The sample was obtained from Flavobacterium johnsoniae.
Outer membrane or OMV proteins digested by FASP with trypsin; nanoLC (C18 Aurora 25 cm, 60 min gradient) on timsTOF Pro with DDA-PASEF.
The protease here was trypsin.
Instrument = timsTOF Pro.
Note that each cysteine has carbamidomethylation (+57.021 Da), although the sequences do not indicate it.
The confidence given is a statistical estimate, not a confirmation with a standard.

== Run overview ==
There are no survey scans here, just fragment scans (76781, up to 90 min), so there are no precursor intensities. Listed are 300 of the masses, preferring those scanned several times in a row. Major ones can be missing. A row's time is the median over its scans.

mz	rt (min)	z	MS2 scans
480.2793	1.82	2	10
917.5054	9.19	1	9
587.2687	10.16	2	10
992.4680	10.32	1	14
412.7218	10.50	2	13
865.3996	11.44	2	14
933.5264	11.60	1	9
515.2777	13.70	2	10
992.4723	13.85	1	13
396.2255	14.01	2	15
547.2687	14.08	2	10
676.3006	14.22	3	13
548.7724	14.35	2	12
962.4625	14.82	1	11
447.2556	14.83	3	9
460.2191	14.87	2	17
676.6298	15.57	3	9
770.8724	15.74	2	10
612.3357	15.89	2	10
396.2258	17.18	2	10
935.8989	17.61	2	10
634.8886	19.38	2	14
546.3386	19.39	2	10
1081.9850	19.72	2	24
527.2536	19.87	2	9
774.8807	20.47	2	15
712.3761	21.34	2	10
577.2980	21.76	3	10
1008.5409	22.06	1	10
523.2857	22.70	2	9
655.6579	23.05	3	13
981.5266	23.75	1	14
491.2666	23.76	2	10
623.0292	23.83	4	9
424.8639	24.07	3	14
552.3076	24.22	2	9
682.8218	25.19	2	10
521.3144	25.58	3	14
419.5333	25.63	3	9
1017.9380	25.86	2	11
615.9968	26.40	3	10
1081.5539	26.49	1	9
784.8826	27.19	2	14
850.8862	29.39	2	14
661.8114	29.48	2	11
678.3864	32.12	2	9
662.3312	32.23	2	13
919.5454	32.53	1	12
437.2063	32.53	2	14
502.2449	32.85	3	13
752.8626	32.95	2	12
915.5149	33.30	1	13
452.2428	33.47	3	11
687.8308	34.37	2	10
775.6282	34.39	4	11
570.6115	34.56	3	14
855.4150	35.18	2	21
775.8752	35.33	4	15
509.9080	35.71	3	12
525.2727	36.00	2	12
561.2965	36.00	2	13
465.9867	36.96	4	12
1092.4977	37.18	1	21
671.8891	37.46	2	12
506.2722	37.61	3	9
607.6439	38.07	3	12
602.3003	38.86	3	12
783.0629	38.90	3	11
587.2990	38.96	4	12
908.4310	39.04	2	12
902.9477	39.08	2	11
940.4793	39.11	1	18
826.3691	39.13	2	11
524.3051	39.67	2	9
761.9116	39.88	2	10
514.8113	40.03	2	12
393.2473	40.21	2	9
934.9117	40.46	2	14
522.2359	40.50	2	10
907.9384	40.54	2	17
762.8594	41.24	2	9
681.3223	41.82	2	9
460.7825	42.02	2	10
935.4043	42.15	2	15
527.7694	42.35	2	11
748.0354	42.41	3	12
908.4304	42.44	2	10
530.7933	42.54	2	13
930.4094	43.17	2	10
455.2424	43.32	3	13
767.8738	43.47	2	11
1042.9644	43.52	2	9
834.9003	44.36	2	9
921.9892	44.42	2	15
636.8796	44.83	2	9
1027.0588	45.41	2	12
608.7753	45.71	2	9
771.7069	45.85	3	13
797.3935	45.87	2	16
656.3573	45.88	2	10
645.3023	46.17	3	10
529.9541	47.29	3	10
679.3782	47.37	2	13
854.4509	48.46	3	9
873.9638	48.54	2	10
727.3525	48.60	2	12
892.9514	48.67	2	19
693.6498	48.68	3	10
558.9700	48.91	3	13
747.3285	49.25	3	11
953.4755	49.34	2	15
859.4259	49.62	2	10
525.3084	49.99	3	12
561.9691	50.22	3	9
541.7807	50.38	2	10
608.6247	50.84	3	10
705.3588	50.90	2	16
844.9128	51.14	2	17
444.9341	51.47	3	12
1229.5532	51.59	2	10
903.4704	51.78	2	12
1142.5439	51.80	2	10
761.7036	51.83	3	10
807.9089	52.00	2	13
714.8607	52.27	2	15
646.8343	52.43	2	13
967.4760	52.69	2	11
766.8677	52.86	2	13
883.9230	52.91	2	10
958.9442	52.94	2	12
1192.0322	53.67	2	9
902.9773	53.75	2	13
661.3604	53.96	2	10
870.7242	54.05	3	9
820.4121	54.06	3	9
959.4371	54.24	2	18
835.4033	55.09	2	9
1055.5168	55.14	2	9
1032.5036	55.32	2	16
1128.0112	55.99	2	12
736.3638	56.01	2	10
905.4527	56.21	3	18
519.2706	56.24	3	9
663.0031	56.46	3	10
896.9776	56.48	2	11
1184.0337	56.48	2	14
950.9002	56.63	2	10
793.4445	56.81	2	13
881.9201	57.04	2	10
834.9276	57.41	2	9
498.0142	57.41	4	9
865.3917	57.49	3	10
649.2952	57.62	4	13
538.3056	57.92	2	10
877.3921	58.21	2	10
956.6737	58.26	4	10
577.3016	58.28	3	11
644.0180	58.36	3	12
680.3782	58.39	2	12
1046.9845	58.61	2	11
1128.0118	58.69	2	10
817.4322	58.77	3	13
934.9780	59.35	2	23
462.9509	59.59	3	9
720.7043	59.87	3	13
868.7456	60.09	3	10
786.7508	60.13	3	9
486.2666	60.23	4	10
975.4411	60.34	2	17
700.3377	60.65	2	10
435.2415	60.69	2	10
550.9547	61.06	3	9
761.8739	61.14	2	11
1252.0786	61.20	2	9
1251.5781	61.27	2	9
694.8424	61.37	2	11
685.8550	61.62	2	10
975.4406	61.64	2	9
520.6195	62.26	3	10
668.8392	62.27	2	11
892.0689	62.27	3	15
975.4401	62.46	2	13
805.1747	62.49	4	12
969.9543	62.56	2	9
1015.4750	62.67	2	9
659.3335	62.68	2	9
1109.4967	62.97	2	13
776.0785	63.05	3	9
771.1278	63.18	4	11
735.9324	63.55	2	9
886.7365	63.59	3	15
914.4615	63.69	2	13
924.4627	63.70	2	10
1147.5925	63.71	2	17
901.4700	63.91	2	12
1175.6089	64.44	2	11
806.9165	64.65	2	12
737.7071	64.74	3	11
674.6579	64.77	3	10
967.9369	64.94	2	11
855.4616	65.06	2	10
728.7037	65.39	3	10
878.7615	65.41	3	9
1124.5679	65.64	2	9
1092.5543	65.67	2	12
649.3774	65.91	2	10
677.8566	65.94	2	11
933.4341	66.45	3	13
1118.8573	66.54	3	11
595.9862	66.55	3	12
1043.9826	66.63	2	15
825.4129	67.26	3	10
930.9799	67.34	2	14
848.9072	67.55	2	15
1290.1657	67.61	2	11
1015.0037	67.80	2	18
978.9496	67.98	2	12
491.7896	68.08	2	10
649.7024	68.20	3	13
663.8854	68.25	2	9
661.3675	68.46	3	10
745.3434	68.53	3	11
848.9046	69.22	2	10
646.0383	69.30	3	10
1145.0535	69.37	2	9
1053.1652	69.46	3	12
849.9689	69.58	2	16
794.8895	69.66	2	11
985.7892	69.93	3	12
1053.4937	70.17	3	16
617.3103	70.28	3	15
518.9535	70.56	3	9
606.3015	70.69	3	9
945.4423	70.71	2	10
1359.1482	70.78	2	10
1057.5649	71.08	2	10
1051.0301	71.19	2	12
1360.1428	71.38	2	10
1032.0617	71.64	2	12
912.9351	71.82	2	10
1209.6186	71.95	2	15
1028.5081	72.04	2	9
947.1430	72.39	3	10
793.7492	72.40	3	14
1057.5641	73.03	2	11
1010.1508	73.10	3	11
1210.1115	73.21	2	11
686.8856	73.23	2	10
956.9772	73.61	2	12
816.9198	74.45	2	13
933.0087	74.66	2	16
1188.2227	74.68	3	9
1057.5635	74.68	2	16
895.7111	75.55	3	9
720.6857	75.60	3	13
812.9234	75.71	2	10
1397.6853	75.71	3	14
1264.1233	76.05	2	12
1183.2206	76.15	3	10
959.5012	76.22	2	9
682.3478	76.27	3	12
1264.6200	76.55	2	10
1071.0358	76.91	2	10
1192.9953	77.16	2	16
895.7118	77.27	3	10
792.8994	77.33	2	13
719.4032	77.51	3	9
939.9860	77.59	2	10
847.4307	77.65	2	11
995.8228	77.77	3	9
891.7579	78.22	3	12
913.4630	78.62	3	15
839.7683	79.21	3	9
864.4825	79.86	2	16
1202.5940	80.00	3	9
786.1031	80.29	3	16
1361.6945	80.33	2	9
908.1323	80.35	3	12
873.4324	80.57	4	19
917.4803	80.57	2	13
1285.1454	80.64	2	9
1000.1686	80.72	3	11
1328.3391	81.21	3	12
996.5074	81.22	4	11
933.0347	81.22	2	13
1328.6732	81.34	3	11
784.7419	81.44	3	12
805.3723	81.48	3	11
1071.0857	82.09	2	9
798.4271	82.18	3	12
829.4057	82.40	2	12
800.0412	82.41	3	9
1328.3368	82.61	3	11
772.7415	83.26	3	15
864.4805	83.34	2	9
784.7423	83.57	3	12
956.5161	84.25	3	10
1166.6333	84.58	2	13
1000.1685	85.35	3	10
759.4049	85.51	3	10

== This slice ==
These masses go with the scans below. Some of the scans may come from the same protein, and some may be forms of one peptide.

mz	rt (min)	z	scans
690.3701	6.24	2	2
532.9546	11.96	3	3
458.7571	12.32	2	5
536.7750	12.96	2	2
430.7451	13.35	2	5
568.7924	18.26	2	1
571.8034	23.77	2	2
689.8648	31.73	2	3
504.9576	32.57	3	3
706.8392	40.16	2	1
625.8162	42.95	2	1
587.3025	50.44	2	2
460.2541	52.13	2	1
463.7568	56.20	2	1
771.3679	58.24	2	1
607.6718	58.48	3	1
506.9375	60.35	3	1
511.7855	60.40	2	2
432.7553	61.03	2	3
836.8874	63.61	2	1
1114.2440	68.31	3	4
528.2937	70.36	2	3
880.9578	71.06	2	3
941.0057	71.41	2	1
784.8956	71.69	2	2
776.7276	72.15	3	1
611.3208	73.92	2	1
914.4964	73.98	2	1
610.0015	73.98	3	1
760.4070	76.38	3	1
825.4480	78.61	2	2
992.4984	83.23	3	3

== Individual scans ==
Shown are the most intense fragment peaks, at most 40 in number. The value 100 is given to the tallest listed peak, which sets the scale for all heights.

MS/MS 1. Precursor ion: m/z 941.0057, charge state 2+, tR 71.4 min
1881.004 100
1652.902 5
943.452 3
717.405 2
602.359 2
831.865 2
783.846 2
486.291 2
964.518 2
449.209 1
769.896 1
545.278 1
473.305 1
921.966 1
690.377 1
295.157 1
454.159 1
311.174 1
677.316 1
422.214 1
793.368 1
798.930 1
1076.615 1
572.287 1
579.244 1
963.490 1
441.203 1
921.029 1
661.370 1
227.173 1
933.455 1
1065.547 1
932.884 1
Interpreted peaks: 473.31 is y5 | 602.36 is y6 +E | 1076.62 is y10 | 1652.90 is y15 | 449.21 is b4 | 677.32 is b6 +ID | 1065.55 is b9 +KIF | 1881.00 is precursor
Proposed peptide: VEGYIDKIFVDEGAVVK
Match confidence: strong, 90%

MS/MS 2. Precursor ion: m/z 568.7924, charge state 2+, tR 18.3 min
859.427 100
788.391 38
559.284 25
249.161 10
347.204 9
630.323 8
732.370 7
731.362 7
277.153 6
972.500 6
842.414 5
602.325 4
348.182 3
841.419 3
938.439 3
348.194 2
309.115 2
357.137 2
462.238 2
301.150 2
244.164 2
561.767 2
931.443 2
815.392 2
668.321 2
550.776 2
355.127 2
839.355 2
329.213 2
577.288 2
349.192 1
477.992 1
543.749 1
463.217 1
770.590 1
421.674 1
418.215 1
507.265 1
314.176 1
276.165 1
Interpreted peaks: -
Proposed peptide: unknown
Some peaks fit a peptide that may have been co-isolated: YIAGTAPDATR [z=2] - 276.17 is y2 | 277.15 is b2 | 347.20 is y3 | 348.19 is b3 | 559.28 is y5 | 630.32 is y6 | 788.39 is y8 | 859.43 is y9

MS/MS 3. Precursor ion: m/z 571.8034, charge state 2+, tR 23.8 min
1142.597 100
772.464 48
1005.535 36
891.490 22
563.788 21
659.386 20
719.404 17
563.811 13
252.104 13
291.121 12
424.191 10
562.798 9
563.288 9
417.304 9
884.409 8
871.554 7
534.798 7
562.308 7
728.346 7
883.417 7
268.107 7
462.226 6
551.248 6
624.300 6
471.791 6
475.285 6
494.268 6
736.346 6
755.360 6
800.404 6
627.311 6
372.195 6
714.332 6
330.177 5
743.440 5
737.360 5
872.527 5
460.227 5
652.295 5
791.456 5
Interpreted peaks: 475.29 is y4 | 719.40 is y6 +PF | 891.49 is y8 +TA | 1005.54 is y9 +N | 424.19 is b4 | 883.42 is b8 | 494.27 is y9-H2O^2+ | 562.80 is precursor-H2O^2+ | 563.29 is precursor-NH3^2+ | 1142.60 is precursor
Proposed peptide: HNTAPFSQIK
Match confidence: very strong, 99%

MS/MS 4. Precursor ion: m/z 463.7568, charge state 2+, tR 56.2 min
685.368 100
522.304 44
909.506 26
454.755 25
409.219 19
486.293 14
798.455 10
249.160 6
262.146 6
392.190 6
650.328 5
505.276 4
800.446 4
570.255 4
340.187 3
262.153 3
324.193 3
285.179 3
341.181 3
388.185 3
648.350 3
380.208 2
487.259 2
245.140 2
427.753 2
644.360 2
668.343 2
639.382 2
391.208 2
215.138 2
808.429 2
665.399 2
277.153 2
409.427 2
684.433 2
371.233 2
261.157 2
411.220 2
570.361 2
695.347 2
Interpreted peaks: 262.15 is y2 +SR | 409.22 is y3 +F | 522.30 is y4 +L | 685.37 is y5 +Y | 798.46 is y6 +I | 391.21 is y3-H2O | 392.19 is y3-NH3 | 505.28 is y4-NH3 | 668.34 is y5-NH3 | 388.19 is b3-NH3 | 648.35 is b5-NH3 | 454.76 is precursor-H2O^2+ | 249.16 is internal-IY-CO | 277.15 is internal-IY
Proposed peptide: QIYLFSR
Match confidence: very strong, 99%

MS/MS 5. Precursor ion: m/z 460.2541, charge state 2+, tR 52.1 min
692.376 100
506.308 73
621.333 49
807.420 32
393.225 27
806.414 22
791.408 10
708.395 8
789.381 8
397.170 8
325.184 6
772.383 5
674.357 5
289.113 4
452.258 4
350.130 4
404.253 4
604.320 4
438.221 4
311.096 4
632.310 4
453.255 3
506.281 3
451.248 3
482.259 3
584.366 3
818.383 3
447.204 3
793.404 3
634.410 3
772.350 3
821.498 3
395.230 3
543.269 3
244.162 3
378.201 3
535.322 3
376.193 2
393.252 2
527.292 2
Interpreted peaks: 393.23 is y3 +FAR | 506.31 is y4 +L | 621.33 is y5 +D | 692.38 is y6 +A | 806.41 is y7 +N | 527.29 is b5 | 674.36 is b6 +F | 376.19 is y3-NH3 | 604.32 is y5-NH3 | 789.38 is y7-NH3 | 397.17 is b4-NH3 | 451.25 is precursor-H2O^2+
Proposed peptide: LNADLFAR
Match confidence: very strong, 99%

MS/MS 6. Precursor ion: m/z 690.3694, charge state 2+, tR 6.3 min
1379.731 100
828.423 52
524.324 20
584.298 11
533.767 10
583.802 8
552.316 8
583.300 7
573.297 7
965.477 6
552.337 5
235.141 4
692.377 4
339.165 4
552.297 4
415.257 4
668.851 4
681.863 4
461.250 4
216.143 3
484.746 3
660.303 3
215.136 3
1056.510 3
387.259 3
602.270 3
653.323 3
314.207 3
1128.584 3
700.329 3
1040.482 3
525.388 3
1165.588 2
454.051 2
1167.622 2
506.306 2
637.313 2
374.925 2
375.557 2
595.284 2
Interpreted peaks: 573.30 is y5 | 828.42 is y8 +PAS | 965.48 is y9 +H | 533.77 is y10^2+ +T | 1165.59 is y11 +V | 583.30 is y11^2+ | 215.14 is b2 +TI | 314.21 is b3 +V | 415.26 is b4 +T | 552.32 is b5 +H | 1128.58 is b11-H2O | 387.26 is a4 | 681.86 is precursor-NH3^2+ | 1379.73 is precursor | 595.28 is internal-PASTTH | 583.80 is y11^2+ isotope | 584.30 is y11^2+ 2nd isotope
Proposed peptide: TIVTHPASTTHSK
Match confidence: strong, 90%

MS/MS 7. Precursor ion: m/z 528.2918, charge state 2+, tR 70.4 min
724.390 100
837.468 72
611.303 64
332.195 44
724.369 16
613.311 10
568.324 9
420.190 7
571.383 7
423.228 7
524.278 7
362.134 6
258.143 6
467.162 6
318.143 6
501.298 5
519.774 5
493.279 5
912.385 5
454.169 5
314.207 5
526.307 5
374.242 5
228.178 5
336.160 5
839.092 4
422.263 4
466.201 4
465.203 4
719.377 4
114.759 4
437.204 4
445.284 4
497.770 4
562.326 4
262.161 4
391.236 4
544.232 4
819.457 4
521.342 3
Interpreted peaks: 423.23 is y3 +FEK | 524.28 is y4 +T | 611.30 is y5 +S | 724.39 is y6 +L | 837.47 is y7 +L | 332.20 is b3 +AFL | 445.28 is b4 +L | 258.14 is y2-H2O | 819.46 is y7-H2O | 519.77 is precursor-NH3^2+ | 314.21 is internal-LLS | 374.24 is internal-FLL | 465.20 is internal-STFE
Proposed peptide: AFLLSTFEK
Match confidence: very strong, 99%

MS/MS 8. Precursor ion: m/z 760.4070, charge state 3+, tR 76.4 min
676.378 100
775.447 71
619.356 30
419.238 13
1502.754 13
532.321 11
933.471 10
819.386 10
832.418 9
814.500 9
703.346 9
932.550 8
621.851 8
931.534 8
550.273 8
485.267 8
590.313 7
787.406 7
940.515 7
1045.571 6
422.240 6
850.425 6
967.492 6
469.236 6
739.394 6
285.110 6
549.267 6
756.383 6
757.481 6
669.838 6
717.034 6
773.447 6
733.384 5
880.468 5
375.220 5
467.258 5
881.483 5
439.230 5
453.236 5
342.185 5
Interpreted peaks: 419.24 is y3 +PFR | 532.32 is y4 +I | 619.36 is y5 +S | 676.38 is y6 +G | 775.45 is y7 +V | 931.53 is y9 +GV | 1045.57 is y10 +N | 549.27 is b5 | 850.43 is b8 +TTV | 967.49 is y19-NH3^2+ | 832.42 is b8-H2O | 933.47 is b9-H2O | 467.26 is internal-PVNGV
Proposed peptide: TNLGYTTVTSPVNGVVGSIPFR
Match confidence: strong, 90%

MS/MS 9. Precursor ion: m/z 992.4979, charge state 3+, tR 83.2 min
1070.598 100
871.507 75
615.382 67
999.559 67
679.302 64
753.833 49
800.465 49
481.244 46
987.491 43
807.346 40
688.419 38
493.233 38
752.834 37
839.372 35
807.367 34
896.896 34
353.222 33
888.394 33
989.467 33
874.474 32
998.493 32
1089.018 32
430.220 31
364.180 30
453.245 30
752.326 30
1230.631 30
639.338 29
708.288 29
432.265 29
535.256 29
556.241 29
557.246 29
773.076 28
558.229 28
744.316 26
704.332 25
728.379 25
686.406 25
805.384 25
Interpreted peaks: 615.38 is y6 | 686.41 is y7 +A | 800.47 is y8 +N | 871.51 is y9 +A | 999.56 is y10 +Q | 1070.60 is y11 +A | 679.30 is b6 | 807.35 is b7 +Q | 364.18 is a3 | 556.24 is internal-QYTY
Proposed peptide: YDLESAQYTYESALASLAQANAALVNAK
Match confidence: strong, 90%

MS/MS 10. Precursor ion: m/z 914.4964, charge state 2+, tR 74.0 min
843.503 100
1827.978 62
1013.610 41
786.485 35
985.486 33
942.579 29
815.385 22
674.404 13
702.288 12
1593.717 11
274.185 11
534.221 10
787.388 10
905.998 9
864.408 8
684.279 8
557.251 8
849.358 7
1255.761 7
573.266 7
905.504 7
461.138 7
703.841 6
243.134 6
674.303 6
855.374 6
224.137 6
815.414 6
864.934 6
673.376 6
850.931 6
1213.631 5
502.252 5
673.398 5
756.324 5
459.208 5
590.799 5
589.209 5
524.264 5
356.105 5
Interpreted peaks: 274.19 is y2 +VR | 673.40 is y6 | 786.49 is y7 +I | 843.50 is y8 +G | 942.58 is y9 +V | 1013.61 is y10 +A | 459.21 is b4 | 702.29 is b6 +DQ | 815.39 is b7 +L | 985.49 is b9 +AV | 684.28 is b6-H2O | 674.30 is a6 | 787.39 is a7 | 905.50 is precursor-H2O^2+ | 1827.98 is precursor | 906.00 is precursor-H2O^2+ isotope
Proposed peptide: LSEEDQLAVGITQGLVR
Match confidence: very strong, 99%

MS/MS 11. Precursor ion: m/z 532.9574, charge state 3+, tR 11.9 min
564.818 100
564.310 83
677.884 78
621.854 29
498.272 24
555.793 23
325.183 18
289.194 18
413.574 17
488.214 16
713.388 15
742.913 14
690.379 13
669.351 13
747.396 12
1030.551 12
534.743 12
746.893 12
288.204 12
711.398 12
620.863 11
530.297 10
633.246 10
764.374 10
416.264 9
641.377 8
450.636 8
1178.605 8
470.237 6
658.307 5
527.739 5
Interpreted peaks: 288.20 is y2 +LR | 416.26 is y3 +Q | 530.30 is y4 +N | 1030.55 is y8 | 564.31 is y9^2+ +P | 620.86 is y10^2+ +L | 677.88 is y11^2+ +N | 713.39 is y12^2+ +A | 470.24 is b5 | 641.38 is y5-NH3 | 555.79 is y9-NH3^2+ | 669.35 is y11-NH3^2+
Proposed peptide: NGANLPEDKKNQLR
Match confidence: very strong, 99%

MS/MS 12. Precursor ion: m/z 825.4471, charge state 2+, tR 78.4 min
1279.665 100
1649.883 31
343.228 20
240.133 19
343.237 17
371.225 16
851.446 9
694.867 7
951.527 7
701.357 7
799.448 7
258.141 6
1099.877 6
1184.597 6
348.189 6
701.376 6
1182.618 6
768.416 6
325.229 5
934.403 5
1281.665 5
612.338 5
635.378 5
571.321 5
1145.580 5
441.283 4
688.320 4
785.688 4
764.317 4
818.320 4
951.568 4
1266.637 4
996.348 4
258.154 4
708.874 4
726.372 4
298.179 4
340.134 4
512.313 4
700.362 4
Interpreted peaks: 635.38 is y5 | 851.45 is y7 +SE | 1182.62 is y10 +TMV | 1279.67 is y11 +P | 258.14 is b3 +LSG | 371.23 is b4 +L | 700.36 is b7 +PTM | 799.45 is b8 +V | 240.13 is b3-H2O | 1649.88 is precursor
Proposed peptide: LSGLPTMVSEDFILK
Match confidence: strong, 90%

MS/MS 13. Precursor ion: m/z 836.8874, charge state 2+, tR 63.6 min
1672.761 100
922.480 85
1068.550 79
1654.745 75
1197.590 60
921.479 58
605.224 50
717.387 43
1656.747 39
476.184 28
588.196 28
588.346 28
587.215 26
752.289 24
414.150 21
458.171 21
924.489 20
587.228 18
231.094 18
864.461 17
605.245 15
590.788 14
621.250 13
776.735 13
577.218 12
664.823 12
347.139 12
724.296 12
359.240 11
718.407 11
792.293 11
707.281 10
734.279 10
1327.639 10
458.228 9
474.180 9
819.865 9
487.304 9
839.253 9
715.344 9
Interpreted peaks: 359.24 is y3 +AIR | 487.30 is y4 +Q | 588.35 is y5 +T | 717.39 is y6 +E | 864.46 is y7 +F | 921.48 is y8 +G | 1068.55 is y9 +F | 1197.59 is y10 +E | 347.14 is b3 +MNT | 476.18 is b4 +E | 605.22 is b5 +E | 752.29 is b6 +F | 590.79 is y10-NH3^2+ | 458.17 is b4-H2O | 587.22 is b5-H2O | 588.20 is b5-NH3 | 734.28 is b6-H2O | 792.29 is b7-NH3 | 724.30 is a6 | 1672.76 is precursor | 474.18 is internal-NTEE
Proposed peptide: MNTEEFGFETQAIR
Match confidence: very strong, 99%

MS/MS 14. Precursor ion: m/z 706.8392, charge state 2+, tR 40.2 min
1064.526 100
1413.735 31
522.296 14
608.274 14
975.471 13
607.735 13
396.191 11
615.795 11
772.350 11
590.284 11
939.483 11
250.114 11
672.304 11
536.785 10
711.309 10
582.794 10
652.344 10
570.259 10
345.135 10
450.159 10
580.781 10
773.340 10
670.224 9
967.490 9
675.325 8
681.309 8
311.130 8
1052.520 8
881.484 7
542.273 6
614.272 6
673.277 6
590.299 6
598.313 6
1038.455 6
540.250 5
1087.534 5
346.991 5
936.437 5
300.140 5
Interpreted peaks: 522.30 is y4 | 967.49 is y8 | 1064.53 is y9 +P | 1038.46 is b9 | 580.78 is y10-H2O^2+
Proposed peptide: FSNPNTTEFVEK
Match confidence: strong, 90%

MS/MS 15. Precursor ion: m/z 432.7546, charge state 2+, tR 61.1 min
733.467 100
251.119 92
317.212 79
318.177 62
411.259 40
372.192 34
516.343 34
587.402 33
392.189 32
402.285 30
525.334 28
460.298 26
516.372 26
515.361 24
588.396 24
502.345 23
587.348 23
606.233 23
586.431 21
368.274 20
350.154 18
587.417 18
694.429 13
Interpreted peaks: 515.36 is y5 | 733.47 is y7 +FA | 350.15 is b3 +MFA | 251.12 is a2
Proposed peptide: MFAVVLGK
Match confidence: strong, 85%
Runners-up: other [very weak, 15%]

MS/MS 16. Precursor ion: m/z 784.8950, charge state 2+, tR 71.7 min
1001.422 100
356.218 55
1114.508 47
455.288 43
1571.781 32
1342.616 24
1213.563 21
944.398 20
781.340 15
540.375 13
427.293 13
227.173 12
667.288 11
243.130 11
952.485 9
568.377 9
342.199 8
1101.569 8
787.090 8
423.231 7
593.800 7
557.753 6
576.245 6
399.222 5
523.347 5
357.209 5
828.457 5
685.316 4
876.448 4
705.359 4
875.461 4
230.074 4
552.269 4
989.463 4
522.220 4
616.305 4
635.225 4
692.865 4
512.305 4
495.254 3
Interpreted peaks: 423.23 is y3 +FEK | 552.27 is y4 +E | 667.29 is y5 +D | 781.34 is y6 +N | 944.40 is y7 +Y | 1001.42 is y8 +G | 1114.51 is y9 +L | 557.75 is y9^2+ | 1213.56 is y10 +V | 1342.62 is y11 +E | 227.17 is b2 +LL | 356.22 is b3 +E | 455.29 is b4 +V | 568.38 is b5 +L | 427.29 is a4 | 540.38 is a5 | 399.22 is internal-EVLG
Proposed peptide: LLEVLGYNDEFEK
Match confidence: very strong, 99%

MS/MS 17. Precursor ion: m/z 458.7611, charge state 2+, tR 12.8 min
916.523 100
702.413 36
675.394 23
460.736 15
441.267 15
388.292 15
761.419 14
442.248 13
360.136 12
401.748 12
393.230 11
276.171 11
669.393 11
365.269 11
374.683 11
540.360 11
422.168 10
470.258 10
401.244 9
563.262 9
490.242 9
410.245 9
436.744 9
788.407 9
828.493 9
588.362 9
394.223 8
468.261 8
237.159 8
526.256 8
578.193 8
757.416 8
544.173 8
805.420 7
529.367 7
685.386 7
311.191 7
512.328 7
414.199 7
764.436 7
Interpreted peaks: -
Proposed peptide: no peptide assigned

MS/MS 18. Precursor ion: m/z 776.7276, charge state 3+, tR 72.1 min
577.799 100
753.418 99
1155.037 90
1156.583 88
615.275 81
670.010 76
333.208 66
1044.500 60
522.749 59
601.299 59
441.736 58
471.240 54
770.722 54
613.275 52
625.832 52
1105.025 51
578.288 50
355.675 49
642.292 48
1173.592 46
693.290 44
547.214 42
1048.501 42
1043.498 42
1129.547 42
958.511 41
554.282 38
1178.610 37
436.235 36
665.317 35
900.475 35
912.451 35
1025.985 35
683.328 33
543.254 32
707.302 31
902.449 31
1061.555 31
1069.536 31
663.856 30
Interpreted peaks: 333.21 is y3 +SVK | 753.42 is y7 | 900.48 is y8 +F | 613.28 is b6 | 355.68 is b7^2+ +P | 1043.50 is b10 +IYG | 1156.58 is b11 +I | 441.74 is y8-H2O^2+ | 577.80 is y11-H2O^2+ | 578.29 is y11-NH3^2+ | 770.72 is precursor-H2O^3+
Proposed peptide: MATHTAPIYGINTGFGSLYSVK
Match confidence: strong, 90%

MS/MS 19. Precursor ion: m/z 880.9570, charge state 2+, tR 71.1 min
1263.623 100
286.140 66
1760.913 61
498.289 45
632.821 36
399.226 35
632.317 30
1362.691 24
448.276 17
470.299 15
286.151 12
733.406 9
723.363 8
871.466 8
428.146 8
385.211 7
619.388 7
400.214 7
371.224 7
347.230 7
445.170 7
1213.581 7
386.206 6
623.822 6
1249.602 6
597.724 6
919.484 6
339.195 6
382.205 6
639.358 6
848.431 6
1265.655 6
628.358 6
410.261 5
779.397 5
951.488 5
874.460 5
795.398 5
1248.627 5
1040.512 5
Interpreted peaks: 632.32 is y5 | 779.40 is y6 +F | 951.49 is y8 +AT | 1263.62 is y11 +PQS | 1362.69 is y12 +V | 286.14 is b3 +DGI | 399.23 is b4 +I | 498.29 is b5 +V | 470.30 is a5 | 1760.91 is precursor
Proposed peptide: DGIIVPQSATFELQDK
Match confidence: strong, 90%

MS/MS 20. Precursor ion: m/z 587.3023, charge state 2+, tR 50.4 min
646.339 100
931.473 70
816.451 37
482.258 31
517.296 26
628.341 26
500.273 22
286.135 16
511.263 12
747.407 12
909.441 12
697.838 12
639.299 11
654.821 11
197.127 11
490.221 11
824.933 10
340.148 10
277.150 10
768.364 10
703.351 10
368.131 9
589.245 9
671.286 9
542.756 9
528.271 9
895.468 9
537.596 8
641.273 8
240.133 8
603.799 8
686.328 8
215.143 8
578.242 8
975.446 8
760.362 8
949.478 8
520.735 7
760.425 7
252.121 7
Interpreted peaks: 517.30 is y4 | 646.34 is y5 +E | 816.45 is y7 +GI | 931.47 is y8 +D | 528.27 is b5 | 500.27 is y4-NH3 | 628.34 is y5-H2O | 340.15 is b3-H2O | 639.30 is b6-H2O | 215.14 is a2
Proposed peptide: ELDGIEQLEK
Match confidence: strong, 90%

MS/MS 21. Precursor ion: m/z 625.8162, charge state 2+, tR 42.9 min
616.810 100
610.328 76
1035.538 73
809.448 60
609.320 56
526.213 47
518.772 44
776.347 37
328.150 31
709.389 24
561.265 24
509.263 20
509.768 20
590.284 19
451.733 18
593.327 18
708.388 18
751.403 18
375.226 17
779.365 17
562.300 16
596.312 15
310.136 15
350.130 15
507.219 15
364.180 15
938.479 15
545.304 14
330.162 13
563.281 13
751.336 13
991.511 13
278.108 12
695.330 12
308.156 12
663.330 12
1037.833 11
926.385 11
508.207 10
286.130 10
Interpreted peaks: 375.23 is y3 +DLK | 609.32 is y5 +YA | 708.39 is y6 +V | 809.45 is y7 +T | 938.48 is y8 +E | 1035.54 is y9 +P | 509.26 is y9-H2O^2+ | 509.77 is y9-NH3^2+ | 526.21 is b5-NH3 | 616.81 is precursor-H2O^2+ | 328.15 is internal-PET | 590.28 is internal-PETVY
Proposed peptide: QSPETVYADLK
Match confidence: very strong, 99%

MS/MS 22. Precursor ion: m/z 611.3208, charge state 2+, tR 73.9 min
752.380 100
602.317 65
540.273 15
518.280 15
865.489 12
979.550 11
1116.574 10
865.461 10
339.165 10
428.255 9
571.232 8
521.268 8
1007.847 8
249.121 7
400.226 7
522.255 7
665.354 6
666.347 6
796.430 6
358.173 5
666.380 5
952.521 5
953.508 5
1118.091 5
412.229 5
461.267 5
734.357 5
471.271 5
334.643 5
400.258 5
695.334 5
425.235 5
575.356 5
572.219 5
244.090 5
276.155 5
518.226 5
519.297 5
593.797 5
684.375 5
Interpreted peaks: 276.16 is y2 +EK | 518.28 is y4 +IE | 665.35 is y5 +F | 752.38 is y6 +S | 865.46 is y7 +I | 244.09 is b2 +QD | 339.17 is b3-H2O | 602.32 is precursor-H2O^2+
Proposed peptide: QDLISFIEEK
Match confidence: very strong, 99%

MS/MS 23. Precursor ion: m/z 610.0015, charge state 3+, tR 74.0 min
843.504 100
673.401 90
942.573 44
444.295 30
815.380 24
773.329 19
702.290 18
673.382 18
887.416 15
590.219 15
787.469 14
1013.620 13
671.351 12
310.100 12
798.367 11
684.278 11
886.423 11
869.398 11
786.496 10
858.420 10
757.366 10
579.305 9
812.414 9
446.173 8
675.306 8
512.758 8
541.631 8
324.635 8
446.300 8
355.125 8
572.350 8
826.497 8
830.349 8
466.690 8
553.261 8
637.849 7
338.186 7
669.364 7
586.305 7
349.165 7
The same neutral mass as scan 10, in a different charge state and at about the same time. Shared peaks include that scan's b6, b7, y6, y7, y8, y9 and y10.
Interpreted peaks: 444.30 is y4 | 572.35 is y5 +Q | 673.40 is y6 +T | 786.50 is y7 +I | 843.50 is y8 +G | 942.57 is y9 +V | 1013.62 is y10 +A | 702.29 is b6 | 815.38 is b7 +L | 886.42 is b8 +A | 684.28 is b6-H2O | 798.37 is b7-NH3 | 869.40 is b8-NH3 | 858.42 is a8
Proposed peptide: LSEEDQLAVGITQGLVR
Match confidence: very strong, 99%

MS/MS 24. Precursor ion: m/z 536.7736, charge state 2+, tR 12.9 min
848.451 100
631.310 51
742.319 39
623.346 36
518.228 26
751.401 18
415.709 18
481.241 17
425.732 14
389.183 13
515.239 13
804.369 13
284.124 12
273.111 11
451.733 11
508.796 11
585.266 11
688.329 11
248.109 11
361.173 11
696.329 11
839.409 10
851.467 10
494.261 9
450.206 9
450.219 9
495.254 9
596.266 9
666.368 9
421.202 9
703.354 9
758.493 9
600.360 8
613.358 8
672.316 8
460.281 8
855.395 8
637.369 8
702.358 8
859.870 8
Interpreted peaks: 460.28 is y4 | 623.35 is y5 +Y | 751.40 is y6 +Q | 848.45 is y7 +P | 450.21 is b4 | 742.32 is b6 +YE | 855.40 is b7 +I | 389.18 is internal-PQY | 518.23 is internal-PQYE | 631.31 is internal-PQYEI
Proposed peptide: SHPQYEIAK
Match confidence: very strong, 99%

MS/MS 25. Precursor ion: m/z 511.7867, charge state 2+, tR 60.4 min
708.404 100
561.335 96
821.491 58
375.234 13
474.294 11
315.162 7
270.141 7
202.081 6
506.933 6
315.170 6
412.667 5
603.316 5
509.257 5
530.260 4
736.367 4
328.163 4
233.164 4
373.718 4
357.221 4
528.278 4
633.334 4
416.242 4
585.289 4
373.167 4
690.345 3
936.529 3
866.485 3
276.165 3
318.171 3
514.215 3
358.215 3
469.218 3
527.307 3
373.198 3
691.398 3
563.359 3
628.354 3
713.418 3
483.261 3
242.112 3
Interpreted peaks: 276.17 is y2 +TR | 375.23 is y3 +V | 474.29 is y4 +V | 561.34 is y5 +S | 708.40 is y6 +F | 821.49 is y7 +L | 202.08 is b2 +SN | 315.17 is b3 +L | 357.22 is y3-H2O | 358.22 is y3-NH3
Proposed peptide: SNLFSVVTR
Match confidence: very strong, 99%

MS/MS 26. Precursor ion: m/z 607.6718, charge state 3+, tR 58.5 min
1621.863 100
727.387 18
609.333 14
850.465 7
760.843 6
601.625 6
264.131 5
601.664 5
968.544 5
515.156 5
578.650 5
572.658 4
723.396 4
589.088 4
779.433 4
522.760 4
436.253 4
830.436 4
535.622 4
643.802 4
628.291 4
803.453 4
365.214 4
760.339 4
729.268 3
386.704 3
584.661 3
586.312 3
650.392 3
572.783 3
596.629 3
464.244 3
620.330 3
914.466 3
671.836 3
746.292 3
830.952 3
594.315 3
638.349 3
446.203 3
Interpreted peaks: 365.21 is y3 +FAK | 436.25 is y4 +A | 650.39 is y6 +LT | 779.43 is y7 +E | 850.47 is y8 +A | 727.39 is y13^2+ | 1621.86 is y15 +PA | 586.31 is b11^2+ | 601.66 is precursor-H2O^3+
Proposed peptide: AKPAAQKEFAELTAFAK
Match confidence: strong, 90%

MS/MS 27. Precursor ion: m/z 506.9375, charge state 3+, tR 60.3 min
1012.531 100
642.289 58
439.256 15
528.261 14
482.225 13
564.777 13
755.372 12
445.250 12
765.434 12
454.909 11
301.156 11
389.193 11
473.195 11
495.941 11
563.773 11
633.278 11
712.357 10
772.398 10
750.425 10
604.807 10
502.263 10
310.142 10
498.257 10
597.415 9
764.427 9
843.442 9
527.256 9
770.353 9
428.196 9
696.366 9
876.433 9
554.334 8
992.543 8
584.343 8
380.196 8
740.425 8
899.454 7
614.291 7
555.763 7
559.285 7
Interpreted peaks: 764.43 is y6 | 439.26 is y7^2+ +L | 992.54 is y8 +D | 380.20 is b3 +HIE | 527.26 is b4 +F | 642.29 is b5 +D | 755.37 is b6 +L | 563.77 is b9^2+ +KNE | 604.81 is b10-NH3^2+ | 614.29 is a5
Proposed peptide: HIEFDLKNEVFK
Match confidence: strong, 90%

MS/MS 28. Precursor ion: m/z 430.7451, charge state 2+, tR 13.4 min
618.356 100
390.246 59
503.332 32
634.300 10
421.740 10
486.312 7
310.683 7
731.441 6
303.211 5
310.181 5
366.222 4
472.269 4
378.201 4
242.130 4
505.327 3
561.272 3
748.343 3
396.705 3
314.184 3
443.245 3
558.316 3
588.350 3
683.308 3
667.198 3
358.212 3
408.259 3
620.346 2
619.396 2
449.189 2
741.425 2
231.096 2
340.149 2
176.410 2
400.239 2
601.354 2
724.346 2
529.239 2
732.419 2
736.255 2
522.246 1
Interpreted peaks: 303.21 is y2 +KR | 390.25 is y3 +S | 503.33 is y4 +L | 618.36 is y5 +D | 731.44 is y6 +I | 366.22 is y6^2+ | 486.31 is y4-NH3 | 340.15 is b3-H2O | 421.74 is precursor-H2O^2+
Proposed peptide: EIDLSKR
Match confidence: very strong, 99%

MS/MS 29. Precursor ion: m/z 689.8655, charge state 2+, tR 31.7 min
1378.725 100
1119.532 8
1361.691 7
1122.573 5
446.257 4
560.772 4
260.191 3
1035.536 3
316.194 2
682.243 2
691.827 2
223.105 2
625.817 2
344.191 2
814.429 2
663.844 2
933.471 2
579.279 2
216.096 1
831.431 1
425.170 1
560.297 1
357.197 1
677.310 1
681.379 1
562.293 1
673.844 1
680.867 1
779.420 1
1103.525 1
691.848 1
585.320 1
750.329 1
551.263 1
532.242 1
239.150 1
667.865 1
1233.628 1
Interpreted peaks: 446.26 is y4 | 1035.54 is y9 | 1122.57 is y10 +S | 625.82 is y11^2+ +Q | 344.19 is b3 +KQS | 933.47 is b8 | 1119.53 is b10 +AD | 239.15 is b2-H2O | 551.26 is b10-H2O^2+ | 316.19 is a3 | 680.87 is precursor-H2O^2+ | 1378.73 is precursor
Proposed peptide: KQSPETVYADLK
Match confidence: strong, 90%

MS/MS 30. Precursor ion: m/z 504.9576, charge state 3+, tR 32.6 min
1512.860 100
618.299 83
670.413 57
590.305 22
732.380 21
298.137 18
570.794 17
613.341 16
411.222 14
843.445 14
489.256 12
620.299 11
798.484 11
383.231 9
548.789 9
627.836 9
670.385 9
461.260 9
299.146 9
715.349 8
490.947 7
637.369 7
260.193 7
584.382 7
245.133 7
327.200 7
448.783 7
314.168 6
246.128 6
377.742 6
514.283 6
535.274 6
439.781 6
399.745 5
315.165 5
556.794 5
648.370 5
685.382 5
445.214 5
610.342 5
Interpreted peaks: 260.19 is y2 +LK | 670.41 is y6 | 489.26 is b4 | 245.13 is b4^2+ | 618.30 is b5 +E | 715.35 is b6 +P | 843.45 is b7 +K | 535.27 is b9^2+ +PE | 570.79 is b10^2+ +A | 327.20 is y6-NH3^2+ | 461.26 is a4 | 590.31 is a5 | 1512.86 is precursor | 298.14 is internal-PEA | 411.22 is internal-PEAL
Proposed peptide: FRGQEPKPEALLK
Match confidence: very strong, 99%

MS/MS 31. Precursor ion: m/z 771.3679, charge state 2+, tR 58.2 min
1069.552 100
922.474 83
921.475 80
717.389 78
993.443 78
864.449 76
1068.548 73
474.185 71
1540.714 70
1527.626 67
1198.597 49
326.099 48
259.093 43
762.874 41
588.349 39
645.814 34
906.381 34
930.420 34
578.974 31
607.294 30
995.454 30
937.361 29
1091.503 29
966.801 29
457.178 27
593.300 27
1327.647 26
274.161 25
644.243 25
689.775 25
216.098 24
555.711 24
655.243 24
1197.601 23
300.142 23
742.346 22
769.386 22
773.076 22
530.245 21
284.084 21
Against scan 13, the neutral mass is about 131.04 Da lighter. Recurring here: scan 13's y5, y6, y7, y8, y9 and y10. Moved by the same mass: scan 13's b3 to 216.10 (b2 here), b5 to 474.19 (b4 here).
Interpreted peaks: 588.35 is y5 | 717.39 is y6 +E | 864.45 is y7 +F | 921.48 is y8 +G | 1068.55 is y9 +F | 1197.60 is y10 +E | 216.10 is b2 +NT | 474.19 is b4 +EE | 937.36 is b8-NH3 | 922.47 is y8 isotope
Proposed peptide: NTEEFGFETQAIR
Match confidence: very strong, 99%

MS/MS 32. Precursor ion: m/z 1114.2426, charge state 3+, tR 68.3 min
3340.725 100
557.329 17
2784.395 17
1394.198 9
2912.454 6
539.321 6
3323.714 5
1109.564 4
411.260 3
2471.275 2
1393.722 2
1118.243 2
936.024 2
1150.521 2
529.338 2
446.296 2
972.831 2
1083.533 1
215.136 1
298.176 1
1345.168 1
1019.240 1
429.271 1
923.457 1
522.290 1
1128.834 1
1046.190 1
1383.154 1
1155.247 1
Interpreted peaks: 2471.28 is y22 | 2784.40 is y25 +PES | 2912.45 is y26 +Q | 215.14 is b2 +TL | 429.27 is b4 +TL | 557.33 is b5 +Q | 298.18 is b3-H2O | 411.26 is b4-H2O | 539.32 is b5-H2O | 529.34 is a5 | 3340.73 is precursor
Proposed peptide: TLTLQPESATLNSDYPASIQGQQNIEIRPR
Match confidence: weak, 60%
Runners-up: other [weak, 40%]

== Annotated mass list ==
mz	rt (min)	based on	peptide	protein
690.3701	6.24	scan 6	TIVTHPASTTHSK	metZ
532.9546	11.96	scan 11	NGANLPEDKKNQLR	Peptidase family M3 Oligopeptidase A (A5FMU9)
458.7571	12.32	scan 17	not assigned	-
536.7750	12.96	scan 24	SHPQYEIAK	metZ
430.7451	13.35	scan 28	EIDLSKR	rlpA
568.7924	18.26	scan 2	not assigned	-
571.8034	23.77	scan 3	HNTAPFSQIK	Peptidase family M3 Oligopeptidase A (A5FMU9)
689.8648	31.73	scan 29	KQSPETVYADLK	Efflux transporter, RND family, MFP subunit (A5FCD4)
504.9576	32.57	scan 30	FRGQEPKPEALLK	Peptidase family M3 Oligopeptidase A (A5FMU9)
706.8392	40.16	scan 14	FSNPNTTEFVEK	metZ
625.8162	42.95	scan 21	QSPETVYADLK	Efflux transporter, RND family, MFP subunit (A5FCD4)
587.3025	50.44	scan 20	ELDGIEQLEK	Peptidase family M3 Oligopeptidase A (A5FMU9)
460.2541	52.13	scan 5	LNADLFAR	Peptidase family M3 Oligopeptidase A (A5FMU9)
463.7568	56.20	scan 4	QIYLFSR	metZ
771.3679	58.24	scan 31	NTEEFGFETQAIR	metZ
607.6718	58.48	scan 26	AKPAAQKEFAELTAFAK	Peptidase family M3 Oligopeptidase A (A5FMU9)
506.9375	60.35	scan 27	HIEFDLKNEVFK	ABC transporter related (A5FHT7)
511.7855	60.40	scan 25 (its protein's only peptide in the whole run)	SNLFSVVTR	ABC-2 type transporter, permease component (A5FKY9) (rests on one peptide)
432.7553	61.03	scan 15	MFAVVLGK	Efflux transporter, RND family, MFP subunit (A5FCD4)
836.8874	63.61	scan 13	MNTEEFGFETQAIR	metZ
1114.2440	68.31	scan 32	TLTLQPESATLNSDYPASIQGQQNIEIRPR (uncertain)	Efflux transporter, RND family, MFP subunit (A5FCD4), if the peptide is right
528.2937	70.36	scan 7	AFLLSTFEK	DinB-like domain-containing protein (A5FM01)
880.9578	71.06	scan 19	DGIIVPQSATFELQDK	Efflux transporter, RND family, MFP subunit (A5FCD4)
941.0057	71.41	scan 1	VEGYIDKIFVDEGAVVK	Efflux transporter, RND family, MFP subunit (A5FCD4)
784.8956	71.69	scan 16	LLEVLGYNDEFEK	ribonucleoside-diphosphate reductase (A5FCJ5)
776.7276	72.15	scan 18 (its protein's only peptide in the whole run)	MATHTAPIYGINTGFGSLYSVK	Histidine ammonia-lyase (A0A1M5PCS0) (rests on one peptide)
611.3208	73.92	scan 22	QDLISFIEEK	DUF6985 domain-containing protein (A5FCA2)
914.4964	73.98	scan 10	LSEEDQLAVGITQGLVR	metZ
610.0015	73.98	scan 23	LSEEDQLAVGITQGLVR	metZ
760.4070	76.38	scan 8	TNLGYTTVTSPVNGVVGSIPFR	Efflux transporter, RND family, MFP subunit (A5FCD4)
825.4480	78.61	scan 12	LSGLPTMVSEDFILK	DinB-like domain-containing protein (A5FM01)
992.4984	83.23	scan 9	YDLESAQYTYESALASLAQANAALVNAK	Efflux transporter, RND family, MFP subunit (A5FCD4)

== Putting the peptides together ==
- Scans 1, 8, 9, 15, 19, 21 and 29: 7 peptides of Efflux transporter, RND family, MFP subunit (Fjoh_4132, A5FCD4). These scans cover residues 69-85, 138-187, 300-323 and 373-384 of its 384 residues. Scan 32 may belong here too.
- Scans 3, 5, 11, 20, 26 and 30: 6 peptides of Peptidase family M3 Oligopeptidase A (Fjoh_0429, A5FMU9). These scans cover residues 12-21, 105-112, 143-156, 304-330 and 658-670 of its 675 residues.
- Scans 4, 6, 10, 13, 14, 23, 24 and 31: 7 peptides of O-succinylhomoserine sulfhydrylase (metZ, A5FJU8). These scans cover residues 1-14, 59-70, 230-236, 291-299 and 341-370 of its 390 residues.
- Scans 7 and 12: 2 peptides of DinB-like domain-containing protein (Fjoh_0739, A5FM01). These scans cover residues 56-70 and 91-99 of its 151 residues.